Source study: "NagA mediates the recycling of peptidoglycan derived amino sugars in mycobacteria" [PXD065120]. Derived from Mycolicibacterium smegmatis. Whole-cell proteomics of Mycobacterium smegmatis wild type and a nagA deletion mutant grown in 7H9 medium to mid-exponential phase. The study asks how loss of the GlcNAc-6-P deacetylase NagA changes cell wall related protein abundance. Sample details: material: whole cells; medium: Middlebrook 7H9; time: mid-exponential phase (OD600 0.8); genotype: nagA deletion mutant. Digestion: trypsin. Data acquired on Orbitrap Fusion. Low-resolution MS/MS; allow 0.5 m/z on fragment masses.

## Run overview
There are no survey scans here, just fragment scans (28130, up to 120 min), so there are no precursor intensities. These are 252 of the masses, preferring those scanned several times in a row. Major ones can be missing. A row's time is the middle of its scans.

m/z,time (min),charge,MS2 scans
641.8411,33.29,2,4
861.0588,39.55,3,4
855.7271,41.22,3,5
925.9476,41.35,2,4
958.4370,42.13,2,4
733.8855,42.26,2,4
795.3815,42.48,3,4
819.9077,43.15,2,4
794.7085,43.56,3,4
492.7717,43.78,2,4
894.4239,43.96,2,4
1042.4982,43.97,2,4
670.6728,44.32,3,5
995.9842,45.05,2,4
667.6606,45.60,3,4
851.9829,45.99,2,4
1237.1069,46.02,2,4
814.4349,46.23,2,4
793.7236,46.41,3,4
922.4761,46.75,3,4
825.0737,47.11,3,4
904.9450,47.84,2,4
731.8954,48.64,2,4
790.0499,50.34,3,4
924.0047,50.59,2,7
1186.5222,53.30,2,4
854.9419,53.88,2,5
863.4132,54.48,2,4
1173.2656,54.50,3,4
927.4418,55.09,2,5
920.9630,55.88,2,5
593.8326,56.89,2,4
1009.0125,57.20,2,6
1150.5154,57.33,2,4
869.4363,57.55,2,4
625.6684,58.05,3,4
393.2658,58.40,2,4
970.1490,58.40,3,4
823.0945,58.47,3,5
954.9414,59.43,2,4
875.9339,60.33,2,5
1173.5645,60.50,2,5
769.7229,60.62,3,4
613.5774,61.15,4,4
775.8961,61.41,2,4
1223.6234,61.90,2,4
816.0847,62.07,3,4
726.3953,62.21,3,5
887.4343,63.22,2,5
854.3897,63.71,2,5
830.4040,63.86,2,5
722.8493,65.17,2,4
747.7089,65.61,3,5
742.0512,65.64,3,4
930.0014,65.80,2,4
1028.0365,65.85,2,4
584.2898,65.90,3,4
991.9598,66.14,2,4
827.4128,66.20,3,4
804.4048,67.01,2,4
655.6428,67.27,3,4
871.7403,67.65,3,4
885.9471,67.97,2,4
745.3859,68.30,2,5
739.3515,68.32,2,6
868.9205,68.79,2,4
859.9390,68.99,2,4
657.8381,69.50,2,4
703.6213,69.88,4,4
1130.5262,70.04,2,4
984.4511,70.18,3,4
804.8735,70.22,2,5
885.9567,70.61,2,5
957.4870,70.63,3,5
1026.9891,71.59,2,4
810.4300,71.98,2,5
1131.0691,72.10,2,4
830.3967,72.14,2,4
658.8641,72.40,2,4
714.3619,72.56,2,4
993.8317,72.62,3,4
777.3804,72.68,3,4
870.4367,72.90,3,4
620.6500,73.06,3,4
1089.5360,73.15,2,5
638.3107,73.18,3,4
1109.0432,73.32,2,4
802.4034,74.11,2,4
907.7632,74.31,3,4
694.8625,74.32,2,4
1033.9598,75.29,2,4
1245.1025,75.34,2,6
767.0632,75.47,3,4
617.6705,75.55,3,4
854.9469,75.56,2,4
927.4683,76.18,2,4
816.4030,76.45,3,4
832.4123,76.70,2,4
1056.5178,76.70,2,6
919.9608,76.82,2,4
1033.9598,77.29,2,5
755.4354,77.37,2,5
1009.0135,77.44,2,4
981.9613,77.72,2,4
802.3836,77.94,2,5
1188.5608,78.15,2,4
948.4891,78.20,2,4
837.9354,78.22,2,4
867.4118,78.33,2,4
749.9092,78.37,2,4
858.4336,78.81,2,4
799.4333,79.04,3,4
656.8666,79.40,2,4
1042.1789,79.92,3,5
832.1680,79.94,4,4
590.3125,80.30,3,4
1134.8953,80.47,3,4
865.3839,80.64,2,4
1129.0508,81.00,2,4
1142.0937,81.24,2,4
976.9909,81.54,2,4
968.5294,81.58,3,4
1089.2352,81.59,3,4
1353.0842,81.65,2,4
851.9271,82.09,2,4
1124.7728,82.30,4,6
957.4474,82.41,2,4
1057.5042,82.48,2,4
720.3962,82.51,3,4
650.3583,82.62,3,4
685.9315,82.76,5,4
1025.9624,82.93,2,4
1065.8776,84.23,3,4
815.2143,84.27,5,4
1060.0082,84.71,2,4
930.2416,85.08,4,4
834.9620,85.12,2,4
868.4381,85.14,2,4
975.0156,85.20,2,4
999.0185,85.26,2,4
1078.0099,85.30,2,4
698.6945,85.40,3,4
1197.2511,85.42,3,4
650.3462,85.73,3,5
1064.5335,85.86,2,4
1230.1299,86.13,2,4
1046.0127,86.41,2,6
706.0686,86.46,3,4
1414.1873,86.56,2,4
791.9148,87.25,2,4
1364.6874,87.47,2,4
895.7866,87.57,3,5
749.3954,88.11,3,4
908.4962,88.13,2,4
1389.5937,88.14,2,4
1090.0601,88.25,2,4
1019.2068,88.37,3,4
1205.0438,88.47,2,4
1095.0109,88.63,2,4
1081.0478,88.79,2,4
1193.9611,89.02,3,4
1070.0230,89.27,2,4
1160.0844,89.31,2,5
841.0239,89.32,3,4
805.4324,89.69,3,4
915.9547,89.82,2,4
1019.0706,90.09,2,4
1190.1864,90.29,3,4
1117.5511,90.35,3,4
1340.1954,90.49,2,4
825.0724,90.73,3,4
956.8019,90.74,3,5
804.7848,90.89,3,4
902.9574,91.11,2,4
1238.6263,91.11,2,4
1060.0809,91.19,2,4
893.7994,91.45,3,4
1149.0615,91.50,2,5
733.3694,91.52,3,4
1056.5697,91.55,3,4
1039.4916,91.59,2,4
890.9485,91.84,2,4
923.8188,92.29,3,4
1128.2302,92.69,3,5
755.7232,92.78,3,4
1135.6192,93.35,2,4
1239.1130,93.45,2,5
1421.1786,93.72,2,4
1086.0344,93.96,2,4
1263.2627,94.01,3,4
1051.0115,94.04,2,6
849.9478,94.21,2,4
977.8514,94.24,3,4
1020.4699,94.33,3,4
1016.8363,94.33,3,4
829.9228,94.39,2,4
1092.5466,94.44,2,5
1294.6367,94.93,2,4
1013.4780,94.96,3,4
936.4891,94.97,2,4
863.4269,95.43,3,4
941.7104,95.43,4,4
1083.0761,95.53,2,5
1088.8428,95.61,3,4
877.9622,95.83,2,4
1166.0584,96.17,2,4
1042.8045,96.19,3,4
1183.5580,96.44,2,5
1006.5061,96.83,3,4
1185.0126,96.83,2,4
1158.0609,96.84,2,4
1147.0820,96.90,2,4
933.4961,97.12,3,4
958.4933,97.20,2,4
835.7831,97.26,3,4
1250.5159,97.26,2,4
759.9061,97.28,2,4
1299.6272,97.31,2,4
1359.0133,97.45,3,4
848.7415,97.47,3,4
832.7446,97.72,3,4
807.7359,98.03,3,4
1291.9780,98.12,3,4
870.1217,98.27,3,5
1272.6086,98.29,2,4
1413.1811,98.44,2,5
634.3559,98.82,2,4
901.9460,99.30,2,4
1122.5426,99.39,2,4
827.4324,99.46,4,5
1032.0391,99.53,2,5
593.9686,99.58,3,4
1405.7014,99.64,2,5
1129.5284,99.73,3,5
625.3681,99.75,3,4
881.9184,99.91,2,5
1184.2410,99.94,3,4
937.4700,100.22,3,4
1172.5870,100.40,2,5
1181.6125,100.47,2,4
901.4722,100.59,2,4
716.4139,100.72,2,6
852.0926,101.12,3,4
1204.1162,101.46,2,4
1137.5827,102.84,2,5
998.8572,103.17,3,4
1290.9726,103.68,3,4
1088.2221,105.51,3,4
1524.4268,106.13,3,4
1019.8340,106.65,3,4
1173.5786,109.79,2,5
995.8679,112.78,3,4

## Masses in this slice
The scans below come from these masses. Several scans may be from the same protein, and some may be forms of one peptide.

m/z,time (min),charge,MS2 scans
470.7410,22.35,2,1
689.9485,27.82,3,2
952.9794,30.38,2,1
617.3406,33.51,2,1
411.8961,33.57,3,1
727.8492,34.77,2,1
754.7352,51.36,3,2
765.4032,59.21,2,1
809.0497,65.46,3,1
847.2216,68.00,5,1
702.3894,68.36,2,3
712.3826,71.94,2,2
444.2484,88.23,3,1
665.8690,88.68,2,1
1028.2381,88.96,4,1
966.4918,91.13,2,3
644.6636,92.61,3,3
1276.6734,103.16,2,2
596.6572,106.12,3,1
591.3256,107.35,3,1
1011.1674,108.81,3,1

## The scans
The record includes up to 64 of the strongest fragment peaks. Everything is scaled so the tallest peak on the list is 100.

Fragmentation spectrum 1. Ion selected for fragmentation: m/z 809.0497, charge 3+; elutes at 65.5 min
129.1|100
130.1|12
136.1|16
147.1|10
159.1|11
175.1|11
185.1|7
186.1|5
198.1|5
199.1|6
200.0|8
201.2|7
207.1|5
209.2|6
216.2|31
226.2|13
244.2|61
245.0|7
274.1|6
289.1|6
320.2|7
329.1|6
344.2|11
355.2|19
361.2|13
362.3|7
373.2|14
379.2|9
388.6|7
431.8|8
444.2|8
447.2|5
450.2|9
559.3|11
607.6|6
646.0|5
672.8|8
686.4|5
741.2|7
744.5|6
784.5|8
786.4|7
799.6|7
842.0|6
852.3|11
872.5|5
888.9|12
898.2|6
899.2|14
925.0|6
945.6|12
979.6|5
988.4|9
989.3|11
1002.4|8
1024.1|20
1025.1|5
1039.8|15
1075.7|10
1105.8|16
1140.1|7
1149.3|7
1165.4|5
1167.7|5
Fragment annotation: {"y1+": 147.1, "y2+": 244.2, "y3+": 373.2, "y4+": 559.3, "y6+": 786.4, "y8+": 1002.4, "y9+": 1165.4, "y16++": 988.4, "y17++": 1024.1, "y18++": 1105.8, "b2+": 216.2, "b3+": 379.2, "b4+": 450.2, "b19++": 1140.1, "y1-H2O+": 129.1, "y2-H2O+": 226.2, "y3-H2O+": 355.2, "b2-H2O+": 198.1, "b2-NH3+": 199.1, "b3-H2O+": 361.2, "b16-H2O++": 925.0, "b8-H2O+ or y13++": 852.3, "imm Y": 136.1, "imm W": 159.1}
Call: SKYASGEFFDKYTDQVWEPK
Confidence in the match: 99%
Other candidates: nothing close

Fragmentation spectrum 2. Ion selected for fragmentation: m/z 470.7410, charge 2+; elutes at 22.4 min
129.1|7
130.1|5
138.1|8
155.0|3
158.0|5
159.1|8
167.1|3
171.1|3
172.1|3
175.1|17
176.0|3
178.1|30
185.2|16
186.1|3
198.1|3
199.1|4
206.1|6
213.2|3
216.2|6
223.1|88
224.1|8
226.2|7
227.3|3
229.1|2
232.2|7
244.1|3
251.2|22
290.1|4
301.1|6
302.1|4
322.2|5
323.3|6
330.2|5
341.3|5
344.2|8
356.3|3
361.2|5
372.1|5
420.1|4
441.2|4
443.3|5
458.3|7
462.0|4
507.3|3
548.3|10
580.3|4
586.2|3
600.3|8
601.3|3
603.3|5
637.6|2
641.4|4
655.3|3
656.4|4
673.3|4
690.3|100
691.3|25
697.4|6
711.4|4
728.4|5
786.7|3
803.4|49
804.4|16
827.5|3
Fragment annotation: {"y1+": 175.1, "y2+": 361.2, "y4+": 603.3, "y5+": 690.3, "y6+": 803.4, "b2+": 251.2, "b5+": 580.3, "y2-NH3+": 344.2, "y5-NH3+": 673.3, "a2+": 223.1, "imm W": 159.1, "y5+ isotope": 691.3, "y6+ isotope": 804.4}
Call: HISQNWR
Confidence in the match: 99%
Other candidates: nothing close

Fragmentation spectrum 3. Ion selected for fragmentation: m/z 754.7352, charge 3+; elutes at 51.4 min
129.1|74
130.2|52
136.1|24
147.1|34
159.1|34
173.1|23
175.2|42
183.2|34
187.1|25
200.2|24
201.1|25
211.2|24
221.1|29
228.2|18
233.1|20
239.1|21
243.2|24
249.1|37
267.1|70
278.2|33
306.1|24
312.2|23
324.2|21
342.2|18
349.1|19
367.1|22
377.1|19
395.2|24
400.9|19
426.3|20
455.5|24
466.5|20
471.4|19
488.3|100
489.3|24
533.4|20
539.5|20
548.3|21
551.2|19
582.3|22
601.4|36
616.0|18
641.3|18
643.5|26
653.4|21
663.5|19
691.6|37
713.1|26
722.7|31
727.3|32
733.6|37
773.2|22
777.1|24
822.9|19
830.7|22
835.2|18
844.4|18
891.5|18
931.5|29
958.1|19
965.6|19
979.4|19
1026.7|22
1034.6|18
Fragment annotation: {"y1+": 147.1, "y2+": 278.2, "y4+": 488.3, "y5+": 601.4, "y8+": 844.4, "y9+": 931.5, "b2+": 267.1, "b3+": 324.2, "b4+": 395.2, "y1-H2O+": 129.1, "b2-H2O+": 249.1, "b3-H2O+": 306.1, "a2+": 239.1, "b7++ or a4+": 367.1, "y4+ isotope": 489.3}
Call: EHGAPIKNIENQSSGVIPIMK
Confidence in the match: 99%
Other candidates: nothing close

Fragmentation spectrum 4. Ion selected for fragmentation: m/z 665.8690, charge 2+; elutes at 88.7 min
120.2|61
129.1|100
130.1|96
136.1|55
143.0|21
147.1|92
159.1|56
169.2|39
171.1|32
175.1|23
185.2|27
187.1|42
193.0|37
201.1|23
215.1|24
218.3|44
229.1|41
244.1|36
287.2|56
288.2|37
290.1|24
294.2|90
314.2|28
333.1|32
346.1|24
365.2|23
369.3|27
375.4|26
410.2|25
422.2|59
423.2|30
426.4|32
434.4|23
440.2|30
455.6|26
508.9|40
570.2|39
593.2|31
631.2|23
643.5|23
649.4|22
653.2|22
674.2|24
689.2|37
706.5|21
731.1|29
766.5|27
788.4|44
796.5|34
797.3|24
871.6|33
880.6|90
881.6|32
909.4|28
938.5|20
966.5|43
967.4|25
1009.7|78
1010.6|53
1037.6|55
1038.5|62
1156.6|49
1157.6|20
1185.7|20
Fragment annotation: {"y1+": 147.1, "y2+": 294.2, "y3+": 365.2, "y4+": 422.2, "y8+": 880.6, "b5+": 649.4, "b6+": 796.5, "b7+": 909.4, "b8+": 966.5, "b9+": 1037.6, "y1-H2O+": 129.1, "y7-NH3+": 766.5, "b2-NH3+": 287.2, "a8+": 938.5, "y8+ isotope": 881.6, "b8+ isotope": 967.4}
Call: FRFPTFLGAFK
Confidence in the match: 99%
Other candidates: nothing close

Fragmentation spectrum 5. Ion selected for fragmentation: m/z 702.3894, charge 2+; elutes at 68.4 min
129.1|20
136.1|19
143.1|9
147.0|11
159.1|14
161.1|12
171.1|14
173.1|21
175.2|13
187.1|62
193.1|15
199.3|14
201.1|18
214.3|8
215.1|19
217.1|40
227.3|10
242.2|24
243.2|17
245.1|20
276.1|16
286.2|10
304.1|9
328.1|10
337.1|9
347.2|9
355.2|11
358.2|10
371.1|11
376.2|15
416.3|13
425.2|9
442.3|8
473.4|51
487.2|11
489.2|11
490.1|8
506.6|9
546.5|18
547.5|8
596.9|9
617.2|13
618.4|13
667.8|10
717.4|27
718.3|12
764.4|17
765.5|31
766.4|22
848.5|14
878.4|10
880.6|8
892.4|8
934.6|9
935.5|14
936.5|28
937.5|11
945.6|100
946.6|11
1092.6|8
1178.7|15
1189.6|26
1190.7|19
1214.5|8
Fragment annotation: {"y1+": 175.2, "y3+": 416.3, "y5+": 618.4, "y6+": 717.4, "y7+": 848.5, "y8+": 945.6, "y8++": 473.4, "y9+": 1092.6, "y10+": 1189.6, "b2+": 215.1, "y2-NH3+": 286.2, "b4-NH3+": 442.3, "a2+": 187.1, "y6+ isotope": 718.3, "y8+ isotope": 946.6, "y10+ isotope": 1190.7}
Call: TLPFPMVSDLKR
Confidence in the match: 99%
Other candidates: nothing close

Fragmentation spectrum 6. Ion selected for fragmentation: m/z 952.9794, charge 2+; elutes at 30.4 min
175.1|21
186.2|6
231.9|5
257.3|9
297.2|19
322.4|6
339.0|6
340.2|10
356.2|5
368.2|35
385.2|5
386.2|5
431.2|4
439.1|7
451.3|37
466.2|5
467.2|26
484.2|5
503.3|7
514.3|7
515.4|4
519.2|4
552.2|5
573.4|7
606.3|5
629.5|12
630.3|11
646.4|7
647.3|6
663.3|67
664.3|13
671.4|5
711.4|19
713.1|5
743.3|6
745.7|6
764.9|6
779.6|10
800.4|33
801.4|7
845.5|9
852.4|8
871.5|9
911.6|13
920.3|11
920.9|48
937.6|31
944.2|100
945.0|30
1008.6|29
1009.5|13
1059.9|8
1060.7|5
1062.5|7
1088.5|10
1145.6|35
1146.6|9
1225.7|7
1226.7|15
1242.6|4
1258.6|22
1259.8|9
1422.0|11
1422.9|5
Fragment annotation: {"y1+": 175.1, "y3+": 451.3, "y5+": 663.3, "y6+": 800.4, "y7+": 937.6, "y8+": 1008.6, "y9+": 1145.6, "y9++": 573.4, "y10+": 1258.6, "y11++": 711.4, "b2+": 186.2, "b3+": 257.3, "b5+": 385.2, "b6+": 484.2, "b12+": 1242.6, "y5-NH3+": 646.4, "b4-NH3+": 297.2, "b5-NH3+": 368.2, "b6-H2O+": 466.2, "b6-NH3+": 467.2, "b7-H2O+": 629.5, "b11-NH3+": 1088.5, "b12-NH3+": 1225.7, "prec-H2O++": 944.2, "prec-NH3++": 945.0, "y5+ isotope": 664.3, "y6+ isotope": 801.4, "y8+ isotope": 1009.5, "y9+ isotope": 1146.6, "y10+ isotope": 1259.8}
Call: QGAGAVYLHAHHPDIYR
Confidence in the match: 99%
Other candidates: nothing close

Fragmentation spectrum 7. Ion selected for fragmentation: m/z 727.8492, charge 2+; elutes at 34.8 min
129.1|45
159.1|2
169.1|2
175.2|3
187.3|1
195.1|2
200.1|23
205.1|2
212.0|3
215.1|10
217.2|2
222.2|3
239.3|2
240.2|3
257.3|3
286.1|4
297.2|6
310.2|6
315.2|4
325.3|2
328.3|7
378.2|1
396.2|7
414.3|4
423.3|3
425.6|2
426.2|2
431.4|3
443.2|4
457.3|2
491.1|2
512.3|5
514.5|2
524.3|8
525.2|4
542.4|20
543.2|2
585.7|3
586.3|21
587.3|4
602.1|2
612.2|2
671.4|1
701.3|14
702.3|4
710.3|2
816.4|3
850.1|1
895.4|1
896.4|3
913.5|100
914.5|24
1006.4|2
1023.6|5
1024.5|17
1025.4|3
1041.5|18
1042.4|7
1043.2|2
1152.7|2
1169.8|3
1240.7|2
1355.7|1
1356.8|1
Fragment annotation: {"y1+": 175.2, "y3+": 423.3, "y4+": 586.3, "y5+": 701.3, "y6+": 816.4, "y7+": 913.5, "y7++": 457.3, "y8+": 1041.5, "b2+": 215.1, "b3+": 286.1, "b4+": 414.3, "b5+": 542.4, "y7-H2O+": 895.4, "y7-NH3+": 896.4, "y8-H2O+": 1023.6, "y8-NH3+": 1024.5, "b4-H2O+": 396.2, "b5-H2O+": 524.3, "b5+ isotope": 543.2, "y4+ isotope": 587.3, "y5+ isotope": 702.3, "y7+ isotope": 914.5, "y8-NH3+ isotope": 1025.4, "y8+ isotope": 1042.4}
Call: VDAKQPDDYFTR
Confidence in the match: 99%
Other candidates: nothing close

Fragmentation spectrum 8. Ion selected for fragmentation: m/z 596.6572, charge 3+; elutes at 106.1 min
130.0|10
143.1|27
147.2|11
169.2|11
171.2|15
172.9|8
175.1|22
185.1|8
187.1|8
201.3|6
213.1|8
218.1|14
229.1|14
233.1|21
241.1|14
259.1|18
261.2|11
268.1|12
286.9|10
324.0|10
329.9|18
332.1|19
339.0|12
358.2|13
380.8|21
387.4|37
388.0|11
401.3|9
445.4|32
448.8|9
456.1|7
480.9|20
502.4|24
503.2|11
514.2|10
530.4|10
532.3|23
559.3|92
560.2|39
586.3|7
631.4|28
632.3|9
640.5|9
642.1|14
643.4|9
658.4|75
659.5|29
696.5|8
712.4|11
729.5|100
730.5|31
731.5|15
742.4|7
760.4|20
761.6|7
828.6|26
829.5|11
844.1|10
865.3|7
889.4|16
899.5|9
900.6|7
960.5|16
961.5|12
Fragment annotation: {"y1+": 175.1, "y3+": 387.4, "y4+": 502.4, "y5+": 559.3, "y6+": 658.4, "y6++": 329.9, "y7+": 729.5, "y8+": 828.6, "y9+": 899.5, "b2+": 261.2, "b3+": 332.1, "b5+": 532.3, "b6+": 631.4, "b7+": 760.4, "b8+": 889.4, "b8++": 445.4, "b9+": 960.5, "b9++": 480.9, "b10++": 530.4, "b7-H2O+": 742.4, "a2+": 233.1, "y4+ isotope": 503.2, "y5+ isotope": 560.2, "b6+ isotope": 632.3, "y6+ isotope": 659.5, "y7+ isotope": 730.5, "b7+ isotope": 761.6, "y8+ isotope": 829.5, "b9+ isotope": 961.5}
Call: M(+15.99)LASLVEEAVAVGDLVR
Confidence in the match: 99%
Other candidates: nothing close

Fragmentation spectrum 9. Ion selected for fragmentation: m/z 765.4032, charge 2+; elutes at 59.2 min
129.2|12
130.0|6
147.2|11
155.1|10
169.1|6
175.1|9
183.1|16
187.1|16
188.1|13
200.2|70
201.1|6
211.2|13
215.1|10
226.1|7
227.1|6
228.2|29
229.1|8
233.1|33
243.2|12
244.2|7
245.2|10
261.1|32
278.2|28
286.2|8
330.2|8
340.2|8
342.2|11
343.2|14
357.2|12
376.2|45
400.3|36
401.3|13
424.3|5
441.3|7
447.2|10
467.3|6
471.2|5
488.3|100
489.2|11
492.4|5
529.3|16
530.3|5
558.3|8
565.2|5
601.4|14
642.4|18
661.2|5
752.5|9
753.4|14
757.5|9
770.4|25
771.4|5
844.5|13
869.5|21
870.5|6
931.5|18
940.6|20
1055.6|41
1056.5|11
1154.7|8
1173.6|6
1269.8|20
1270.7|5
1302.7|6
Relative to scan 3, this peptide measures about 732.39 Da lighter. Recurring here: scan 3's y1+, y2+, y4+, y5+, y8+ and y9+.
Fragment annotation: {"y1+": 147.2, "y2+": 278.2, "y4+": 488.3, "y5+": 601.4, "y7+": 757.5, "y8+": 844.5, "y9+": 931.5, "y11+": 1173.6, "y12+": 1302.7, "b2+": 228.2, "b3+": 357.2, "y1-H2O+": 129.2, "y2-NH3+": 261.1, "b2-NH3+": 211.2, "b3-NH3+": 340.2, "a2+": 200.2, "y4+ isotope": 489.2}
Call: NIENQSSGVIPIMK
Confidence in the match: 99%
Other candidates: nothing close

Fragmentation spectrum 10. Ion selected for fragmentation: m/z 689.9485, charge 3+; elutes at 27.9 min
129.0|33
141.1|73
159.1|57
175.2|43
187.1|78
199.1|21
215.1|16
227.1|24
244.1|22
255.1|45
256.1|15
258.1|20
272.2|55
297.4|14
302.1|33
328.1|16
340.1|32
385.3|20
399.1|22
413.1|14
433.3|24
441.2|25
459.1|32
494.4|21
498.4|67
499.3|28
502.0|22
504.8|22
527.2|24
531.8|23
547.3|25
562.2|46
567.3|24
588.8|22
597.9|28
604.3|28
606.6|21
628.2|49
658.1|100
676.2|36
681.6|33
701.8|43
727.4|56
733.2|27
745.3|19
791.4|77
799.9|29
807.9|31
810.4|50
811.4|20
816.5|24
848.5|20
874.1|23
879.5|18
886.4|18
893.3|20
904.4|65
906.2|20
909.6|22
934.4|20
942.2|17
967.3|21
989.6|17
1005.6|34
Fragment annotation: {"y1+": 175.2, "y2+": 272.2, "y3+": 385.3, "y4+": 498.4, "y7+": 727.4, "y13++": 733.2, "y15++": 848.5, "y16++": 906.2, "y17+++": 628.2, "b2+": 187.1, "b3+": 258.1, "b9+": 942.2, "b11++": 597.9, "b11+++": 399.1, "b16+++": 562.2, "b11-H2O++": 588.8, "a2+": 159.1, "y4+ isotope": 499.3}
Call: ADADDDHSDHDM(+15.99)GGDIIPR
Confidence in the match: 99%
Other candidates: nothing close

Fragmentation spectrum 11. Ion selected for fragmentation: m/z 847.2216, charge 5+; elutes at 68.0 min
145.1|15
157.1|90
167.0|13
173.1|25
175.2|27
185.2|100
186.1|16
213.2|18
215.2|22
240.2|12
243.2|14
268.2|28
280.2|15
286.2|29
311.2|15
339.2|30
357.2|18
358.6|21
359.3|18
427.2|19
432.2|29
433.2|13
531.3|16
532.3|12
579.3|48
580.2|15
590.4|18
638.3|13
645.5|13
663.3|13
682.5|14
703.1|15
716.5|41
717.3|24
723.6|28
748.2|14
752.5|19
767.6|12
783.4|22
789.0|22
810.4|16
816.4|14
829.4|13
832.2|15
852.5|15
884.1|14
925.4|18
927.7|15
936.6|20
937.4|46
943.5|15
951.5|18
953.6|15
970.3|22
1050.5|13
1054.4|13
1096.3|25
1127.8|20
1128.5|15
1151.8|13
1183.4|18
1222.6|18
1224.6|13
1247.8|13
Fragment annotation: {"y1+": 175.2, "y3+": 359.3, "y5+": 579.3, "y6+": 716.5, "y7+": 829.4, "y8+": 943.5, "y11++": 638.3, "y13++": 723.6, "y16++": 884.1, "y17++": 927.7, "y21++": 1127.8, "b2+": 185.2, "b3+": 286.2, "b4+": 357.2, "b13++": 663.3, "b3-H2O+": 268.2, "b4-H2O+": 339.2, "a2+ or y1-H2O+": 157.1, "y5+ isotope": 580.2, "y6+ isotope": 717.3}
Call: ALTAVSDQTHITSVPSIEQGNNDSHAIGLGQM(+15.99)NLHGYLAR
Confidence in the match: 90%
Other candidates: nothing close

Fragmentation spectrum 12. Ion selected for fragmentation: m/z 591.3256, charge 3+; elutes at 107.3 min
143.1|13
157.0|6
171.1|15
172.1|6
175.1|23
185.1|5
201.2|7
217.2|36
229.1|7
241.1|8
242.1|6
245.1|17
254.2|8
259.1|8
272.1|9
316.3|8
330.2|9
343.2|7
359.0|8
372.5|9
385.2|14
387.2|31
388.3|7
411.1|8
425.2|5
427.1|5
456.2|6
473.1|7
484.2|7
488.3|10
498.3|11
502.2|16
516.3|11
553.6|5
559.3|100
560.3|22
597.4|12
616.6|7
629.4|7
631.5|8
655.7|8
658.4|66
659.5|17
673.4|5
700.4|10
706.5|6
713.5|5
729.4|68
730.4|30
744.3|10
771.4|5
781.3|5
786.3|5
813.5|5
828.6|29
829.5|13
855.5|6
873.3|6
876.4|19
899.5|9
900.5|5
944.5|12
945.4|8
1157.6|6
Relative to scan 8, the neutral mass is about 15.99 Da lighter. Recurring here: scan 8's y3+, y4+, y5+, y6+, y6++, y7+, y8+ and y9+. Shifted by that mass: scan 8's b2+ to 245.1, b5+ to 516.3, b7+ to 744.3, b9+ to 944.5.
Fragment annotation: {"y1+": 175.1, "y3+": 387.2, "y4+": 502.2, "y5+": 559.3, "y6+": 658.4, "y6++": 330.2, "y7+": 729.4, "y8+": 828.6, "y9+": 899.5, "y11+": 1157.6, "b2+": 245.1, "b5+": 516.3, "b7+": 744.3, "b9+": 944.5, "y1-H2O+": 157.0, "y4-H2O+": 484.2, "b4-H2O+": 385.2, "b5-H2O+": 498.3, "b6-H2O+": 597.4, "a2+": 217.2, "a5+": 488.3, "y3+ isotope": 388.3, "y5+ isotope": 560.3, "y6+ isotope": 659.5, "y7+ isotope": 730.4, "y8+ isotope": 829.5, "y9+ isotope": 900.5, "b9+ isotope": 945.4}
Call: MLASLVEEAVAVGDLVR
Confidence in the match: 99%
Other candidates: nothing close

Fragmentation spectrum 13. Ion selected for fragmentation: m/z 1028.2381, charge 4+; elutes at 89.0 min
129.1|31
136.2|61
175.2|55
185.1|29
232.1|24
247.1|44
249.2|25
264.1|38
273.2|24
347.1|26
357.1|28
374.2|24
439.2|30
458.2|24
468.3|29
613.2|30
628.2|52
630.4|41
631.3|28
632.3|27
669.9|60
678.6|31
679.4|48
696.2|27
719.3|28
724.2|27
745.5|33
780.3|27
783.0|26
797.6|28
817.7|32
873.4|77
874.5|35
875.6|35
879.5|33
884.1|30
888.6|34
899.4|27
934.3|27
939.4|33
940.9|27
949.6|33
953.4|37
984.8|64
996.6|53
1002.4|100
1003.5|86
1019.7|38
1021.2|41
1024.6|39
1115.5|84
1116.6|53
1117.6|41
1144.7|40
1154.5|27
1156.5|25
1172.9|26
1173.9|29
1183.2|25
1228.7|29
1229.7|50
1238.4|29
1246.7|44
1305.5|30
Fragment annotation: {"y1+": 175.2, "y4+": 630.4, "y6+": 873.4, "y7+": 1002.4, "y8+": 1115.5, "y9+": 1228.7, "y18++": 1172.9, "y23+++": 984.8, "b3+": 439.2, "b14++": 884.1, "b18+++": 745.5, "b7-NH3+": 899.4, "a2+": 264.1, "imm Y": 136.2, "y6+ isotope": 874.5, "y8+ isotope": 1116.6}
Call: QYFLQHVNQNTVFFHSQDEKLDYLIENEYYER
Confidence in the match: 90%
Other candidates: nothing close

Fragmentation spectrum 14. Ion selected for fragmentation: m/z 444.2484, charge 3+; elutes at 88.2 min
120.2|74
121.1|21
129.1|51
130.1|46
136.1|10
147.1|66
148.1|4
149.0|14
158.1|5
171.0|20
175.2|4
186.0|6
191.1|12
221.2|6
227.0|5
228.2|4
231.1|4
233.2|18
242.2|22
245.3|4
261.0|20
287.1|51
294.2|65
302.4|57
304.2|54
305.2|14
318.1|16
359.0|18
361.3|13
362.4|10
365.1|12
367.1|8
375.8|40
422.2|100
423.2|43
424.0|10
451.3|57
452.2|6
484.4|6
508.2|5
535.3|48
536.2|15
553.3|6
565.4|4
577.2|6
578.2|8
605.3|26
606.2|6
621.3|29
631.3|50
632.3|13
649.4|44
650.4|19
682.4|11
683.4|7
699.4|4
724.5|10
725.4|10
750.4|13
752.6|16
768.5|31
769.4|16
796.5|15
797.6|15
The same neutral mass as scan 4, in a different charge state and at about the same time. Recurring here: that scan's b5+, b6+, y1+, y2+, y3+ and y4+.
Fragment annotation: {"y1+": 147.1, "y2+": 294.2, "y3+": 365.1, "y4+": 422.2, "y5+": 535.3, "y6+": 682.4, "b2+": 304.2, "b3+": 451.3, "b5+": 649.4, "b6+": 796.5, "y1-H2O+": 129.1, "imm F": 120.2, "b3+ isotope": 452.2, "y5+ isotope": 536.2, "b5+ isotope": 650.4, "y6+ isotope": 683.4}
Call: FRFPTFLGAFK
Confidence in the match: 99%
Other candidates: nothing close

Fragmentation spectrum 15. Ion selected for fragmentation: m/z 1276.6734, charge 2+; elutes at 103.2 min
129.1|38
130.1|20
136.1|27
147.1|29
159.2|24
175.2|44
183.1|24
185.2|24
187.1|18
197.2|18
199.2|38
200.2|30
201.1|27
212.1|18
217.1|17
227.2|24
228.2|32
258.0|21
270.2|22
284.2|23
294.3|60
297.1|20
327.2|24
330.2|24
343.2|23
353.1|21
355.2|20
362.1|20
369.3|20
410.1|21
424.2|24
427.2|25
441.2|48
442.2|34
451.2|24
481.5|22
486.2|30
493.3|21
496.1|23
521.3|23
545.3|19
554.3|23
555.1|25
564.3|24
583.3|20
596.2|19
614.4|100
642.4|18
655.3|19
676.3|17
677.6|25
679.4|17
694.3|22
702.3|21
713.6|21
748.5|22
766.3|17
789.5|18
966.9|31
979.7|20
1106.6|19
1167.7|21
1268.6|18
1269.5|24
Fragment annotation: {"y1+": 147.1, "y2+": 294.3, "y3+": 441.2, "y4+": 554.3, "b2+": 227.2, "b7+": 748.5, "y1-H2O+": 129.1, "b11-H2O+": 1167.7, "a2+": 199.2, "imm Y": 136.1}
Call: IIDTYAAATQHVDQGLSLTLFFK
Confidence in the match: 90%
Other candidates: nothing close

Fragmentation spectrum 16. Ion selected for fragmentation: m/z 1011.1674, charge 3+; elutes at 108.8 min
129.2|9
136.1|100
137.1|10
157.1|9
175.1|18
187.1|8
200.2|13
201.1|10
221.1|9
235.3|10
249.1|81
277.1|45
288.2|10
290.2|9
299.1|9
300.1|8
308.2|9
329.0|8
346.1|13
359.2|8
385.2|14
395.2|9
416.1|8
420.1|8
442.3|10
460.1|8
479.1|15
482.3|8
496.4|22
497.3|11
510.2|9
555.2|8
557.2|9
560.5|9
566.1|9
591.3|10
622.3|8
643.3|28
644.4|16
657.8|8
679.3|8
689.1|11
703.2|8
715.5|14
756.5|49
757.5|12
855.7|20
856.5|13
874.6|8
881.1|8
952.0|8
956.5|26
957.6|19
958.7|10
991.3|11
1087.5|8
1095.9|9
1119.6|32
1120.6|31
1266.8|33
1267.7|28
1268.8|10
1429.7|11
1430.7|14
Fragment annotation: {"y1+": 175.1, "y2+": 288.2, "y3+": 359.2, "y4+": 496.4, "y5+": 643.3, "y6+": 756.5, "y8+": 956.5, "y9+": 1119.6, "y9++": 560.5, "y10+": 1266.8, "y11++": 715.5, "y18++": 1095.9, "b2+": 277.1, "y1-H2O+": 157.1, "b12-H2O++": 679.3, "b15-H2O++": 874.6, "a2+": 249.1, "y11+ or b24++": 1429.7, "imm Y": 136.1, "y5+ isotope": 644.4, "y6+ isotope": 757.5, "y8+ isotope": 957.6, "y10+ isotope": 1267.7}
Call: IYYGSEEGIDFTNIYFYTVLFHALR
Confidence in the match: 99%
Other candidates: nothing close

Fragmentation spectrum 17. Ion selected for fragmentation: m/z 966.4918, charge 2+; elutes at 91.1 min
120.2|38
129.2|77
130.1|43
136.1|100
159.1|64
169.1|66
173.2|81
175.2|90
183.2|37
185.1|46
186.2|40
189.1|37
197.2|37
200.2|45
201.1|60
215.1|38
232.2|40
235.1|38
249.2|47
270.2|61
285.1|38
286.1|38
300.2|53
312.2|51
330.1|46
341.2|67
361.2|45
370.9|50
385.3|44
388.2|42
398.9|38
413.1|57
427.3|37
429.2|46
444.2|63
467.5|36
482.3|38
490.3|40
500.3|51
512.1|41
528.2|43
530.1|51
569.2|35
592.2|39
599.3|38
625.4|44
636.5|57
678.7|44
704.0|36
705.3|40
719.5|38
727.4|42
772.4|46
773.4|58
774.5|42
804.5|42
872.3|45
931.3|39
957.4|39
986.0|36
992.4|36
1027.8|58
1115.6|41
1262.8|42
Fragment annotation: {"y1+": 175.2, "y2+": 361.2, "y4+": 636.5, "y5+": 773.4, "y9+": 1262.8, "b3+": 270.2, "a2+": 185.1, "prec-H2O++": 957.4, "imm F": 120.2, "imm W": 159.1}
Call: VLGVSVDNEFVHFQWR
Confidence in the match: 90%
Other candidates: nothing close

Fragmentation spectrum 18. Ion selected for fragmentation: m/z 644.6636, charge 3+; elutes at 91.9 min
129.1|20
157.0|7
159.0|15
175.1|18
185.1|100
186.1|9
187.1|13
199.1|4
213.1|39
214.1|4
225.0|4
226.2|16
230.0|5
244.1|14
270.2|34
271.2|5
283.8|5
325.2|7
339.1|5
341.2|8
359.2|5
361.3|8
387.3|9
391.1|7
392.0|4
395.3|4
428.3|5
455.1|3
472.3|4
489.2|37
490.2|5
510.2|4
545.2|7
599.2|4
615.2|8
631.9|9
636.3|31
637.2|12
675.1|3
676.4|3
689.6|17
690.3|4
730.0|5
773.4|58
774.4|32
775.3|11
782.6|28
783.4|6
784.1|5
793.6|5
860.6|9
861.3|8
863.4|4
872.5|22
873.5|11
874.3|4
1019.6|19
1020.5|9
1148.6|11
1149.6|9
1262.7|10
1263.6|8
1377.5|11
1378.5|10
The same neutral mass as scan 17, in a different charge state. Recurring here: scan 17's b3+, y1+, y2+, y4+, y5+ and y9+.
Fragment annotation: {"y1+": 175.1, "y2+": 361.3, "y3+": 489.2, "y4+": 636.3, "y5+": 773.4, "y5++": 387.3, "y6+": 872.5, "y7+": 1019.6, "y7++": 510.2, "y8+": 1148.6, "y9+": 1262.7, "y9++": 631.9, "y10+": 1377.5, "y10++": 689.6, "y12++": 782.6, "y14++": 860.6, "b2+": 213.1, "b3+": 270.2, "y3-NH3+": 472.3, "y11-H2O++": 730.0, "a2+": 185.1, "a4+": 341.2, "a5+": 428.3, "imm W": 159.0, "y3+ isotope": 490.2, "y4+ isotope": 637.2, "y5+ isotope": 774.4, "y6+ isotope": 873.5, "y7+ isotope": 1020.5, "y8+ isotope": 1149.6, "y9+ isotope": 1263.6, "y10+ isotope": 1378.5}
Call: VLGVSVDNEFVHFQWR
Confidence in the match: 99%
Other candidates: nothing close

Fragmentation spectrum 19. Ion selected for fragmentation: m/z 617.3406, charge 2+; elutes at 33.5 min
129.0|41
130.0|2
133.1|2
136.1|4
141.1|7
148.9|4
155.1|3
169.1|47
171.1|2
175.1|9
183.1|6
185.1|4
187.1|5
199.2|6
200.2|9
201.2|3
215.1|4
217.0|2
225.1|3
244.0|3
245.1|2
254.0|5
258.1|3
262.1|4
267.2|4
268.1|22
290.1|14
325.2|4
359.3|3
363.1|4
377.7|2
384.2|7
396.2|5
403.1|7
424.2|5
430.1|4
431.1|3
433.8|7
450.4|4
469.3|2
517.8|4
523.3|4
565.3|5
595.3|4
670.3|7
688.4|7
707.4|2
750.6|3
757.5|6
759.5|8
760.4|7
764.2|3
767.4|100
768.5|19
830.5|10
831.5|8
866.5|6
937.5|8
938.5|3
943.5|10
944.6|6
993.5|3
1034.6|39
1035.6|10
Fragment annotation: {"y1+": 175.1, "y5+": 523.3, "y6+": 670.3, "y7+": 767.4, "y8+": 866.5, "y8++": 433.8, "y9+": 937.5, "y9++": 469.3, "y10+": 1034.6, "y10++": 517.8, "b2+": 200.2, "b8+": 768.5, "b2-NH3+": 183.1, "b5-NH3+": 450.4, "imm Y": 136.1, "y9+ isotope": 938.5, "y10+ isotope": 1035.6}
Call: AKPAVPFGGAYR
Confidence in the match: 98%
Other candidates: nothing close

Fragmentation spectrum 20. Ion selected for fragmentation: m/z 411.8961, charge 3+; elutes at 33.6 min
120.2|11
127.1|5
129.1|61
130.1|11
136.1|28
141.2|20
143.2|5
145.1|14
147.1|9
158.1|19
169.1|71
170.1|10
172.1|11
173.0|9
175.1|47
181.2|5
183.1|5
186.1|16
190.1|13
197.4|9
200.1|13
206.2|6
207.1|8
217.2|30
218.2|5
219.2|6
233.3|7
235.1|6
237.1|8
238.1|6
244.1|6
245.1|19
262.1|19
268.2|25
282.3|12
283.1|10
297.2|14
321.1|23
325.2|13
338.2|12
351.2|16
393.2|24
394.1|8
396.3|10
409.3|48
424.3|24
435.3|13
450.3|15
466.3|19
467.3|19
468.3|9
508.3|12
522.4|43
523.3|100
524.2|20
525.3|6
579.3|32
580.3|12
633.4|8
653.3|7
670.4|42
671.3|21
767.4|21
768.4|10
Same neutral mass as scan 19, in a different charge state and at about the same time. Shared peaks include that scan's b2+, y1+, y5+, y6+ and y7+.
Fragment annotation: {"y1+": 175.1, "y2+": 338.2, "y3+": 409.3, "y4+": 466.3, "y5+": 523.3, "y5++": 262.1, "y6+": 670.4, "y7+": 767.4, "b2+": 200.1, "b3+": 297.2, "b5+": 467.3, "y1-NH3+": 158.1, "y6-NH3+": 653.3, "b2-NH3+": 183.1, "b4-NH3+": 351.2, "b5-NH3+": 450.3, "a2+": 172.1, "imm F": 120.2, "imm Y": 136.1, "y5+ isotope": 524.2, "y6+ isotope": 671.3}
Call: AKPAVPFGGAYR
Confidence in the match: 99%
Other candidates: nothing close

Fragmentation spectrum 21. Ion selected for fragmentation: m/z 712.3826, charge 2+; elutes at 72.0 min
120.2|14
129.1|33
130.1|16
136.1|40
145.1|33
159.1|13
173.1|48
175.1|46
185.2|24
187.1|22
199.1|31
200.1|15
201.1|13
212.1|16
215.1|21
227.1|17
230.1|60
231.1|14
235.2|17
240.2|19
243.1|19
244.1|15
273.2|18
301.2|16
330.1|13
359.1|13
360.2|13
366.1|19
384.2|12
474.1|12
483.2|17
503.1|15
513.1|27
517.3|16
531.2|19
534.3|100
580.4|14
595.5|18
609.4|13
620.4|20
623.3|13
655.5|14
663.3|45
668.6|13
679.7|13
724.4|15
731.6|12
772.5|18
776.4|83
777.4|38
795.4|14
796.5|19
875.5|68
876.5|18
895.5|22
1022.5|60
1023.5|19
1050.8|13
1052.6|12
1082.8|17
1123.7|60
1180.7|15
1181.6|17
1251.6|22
Fragment annotation: {"y1+": 175.1, "y4+": 534.3, "y5+": 663.3, "y6+": 776.4, "y7+": 875.5, "y8+": 1022.5, "y9+": 1123.7, "y11+": 1251.6, "b2+": 173.1, "b3+": 230.1, "b4+": 301.2, "y4-NH3+": 517.3, "b3-H2O+": 212.1, "b5-H2O+": 384.2, "b6-H2O+": 531.2, "a2+": 145.1, "a4+": 273.2, "a7+": 620.4, "imm F": 120.2, "imm Y": 136.1, "y6+ isotope": 777.4, "y7+ isotope": 876.5, "y8+ isotope": 1023.5}
Call: TAGATFVIEPYVR
Confidence in the match: 99%
Other candidates: nothing close

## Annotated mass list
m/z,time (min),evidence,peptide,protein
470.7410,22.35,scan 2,HISQNWR,glgC
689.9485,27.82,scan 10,ADADDDHSDHDM(+15.99)GGDIIPR,glgC
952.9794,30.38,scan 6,QGAGAVYLHAHHPDIYR,nrdE1
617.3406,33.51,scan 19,AKPAVPFGGAYR,glgC
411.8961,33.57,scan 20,AKPAVPFGGAYR,glgC
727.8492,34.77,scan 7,VDAKQPDDYFTR,MSMEG_4891
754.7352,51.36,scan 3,EHGAPIKNIENQSSGVIPIMK,nrdE1
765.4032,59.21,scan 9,NIENQSSGVIPIMK,nrdE1
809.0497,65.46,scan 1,SKYASGEFFDKYTDQVWEPK,nrdE1
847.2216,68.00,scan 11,ALTAVSDQTHITSVPSIEQGNNDSHAIGLGQM(+15.99)NLHGYLAR,nrdE1
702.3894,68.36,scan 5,TLPFPMVSDLKR,MSMEG_4891
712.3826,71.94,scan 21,TAGATFVIEPYVR,Glyoxalase/bleomycin resistance protein/dioxygenase (I7G0X9)
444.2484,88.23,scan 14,FRFPTFLGAFK,nrdE1
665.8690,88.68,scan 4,FRFPTFLGAFK,nrdE1
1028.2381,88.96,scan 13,QYFLQHVNQNTVFFHSQDEKLDYLIENEYYER,nrdE1
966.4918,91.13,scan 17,VLGVSVDNEFVHFQWR,MSMEG_4891
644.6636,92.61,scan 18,VLGVSVDNEFVHFQWR,MSMEG_4891
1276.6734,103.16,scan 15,IIDTYAAATQHVDQGLSLTLFFK,nrdE1
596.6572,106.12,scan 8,M(+15.99)LASLVEEAVAVGDLVR,Trk system potassium uptake protein TrkA (A0QW13)
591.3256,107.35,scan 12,MLASLVEEAVAVGDLVR,Trk system potassium uptake protein TrkA (A0QW13)
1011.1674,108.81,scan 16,IYYGSEEGIDFTNIYFYTVLFHALR,nrdE1

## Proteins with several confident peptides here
- Scans 1, 3, 4, 6, 9, 11, 13, 14, 15 and 16: 9 peptides of Ribonucleoside-diphosphate reductase subunit alpha 1 (nrdE1, P0CG99). These scans cover residues 51-82, 105-115, 224-244, 260-276, 449-488, 491-515, 534-553 and 654-676 of its 722 residues.
- Scans 2, 10, 19 and 20: 3 peptides of Glucose-1-phosphate adenylyltransferase (glgC, A0R2E1). These scans cover residues 28-39, 70-76 and 214-232 of its 404 residues.
- Scans 5, 7, 17 and 18: 3 peptides of Alkyl hydroperoxide reductase C (MSMEG_4891, A0R1V9). These scans cover residues 26-37, 82-97 and 105-116 of its 195 residues.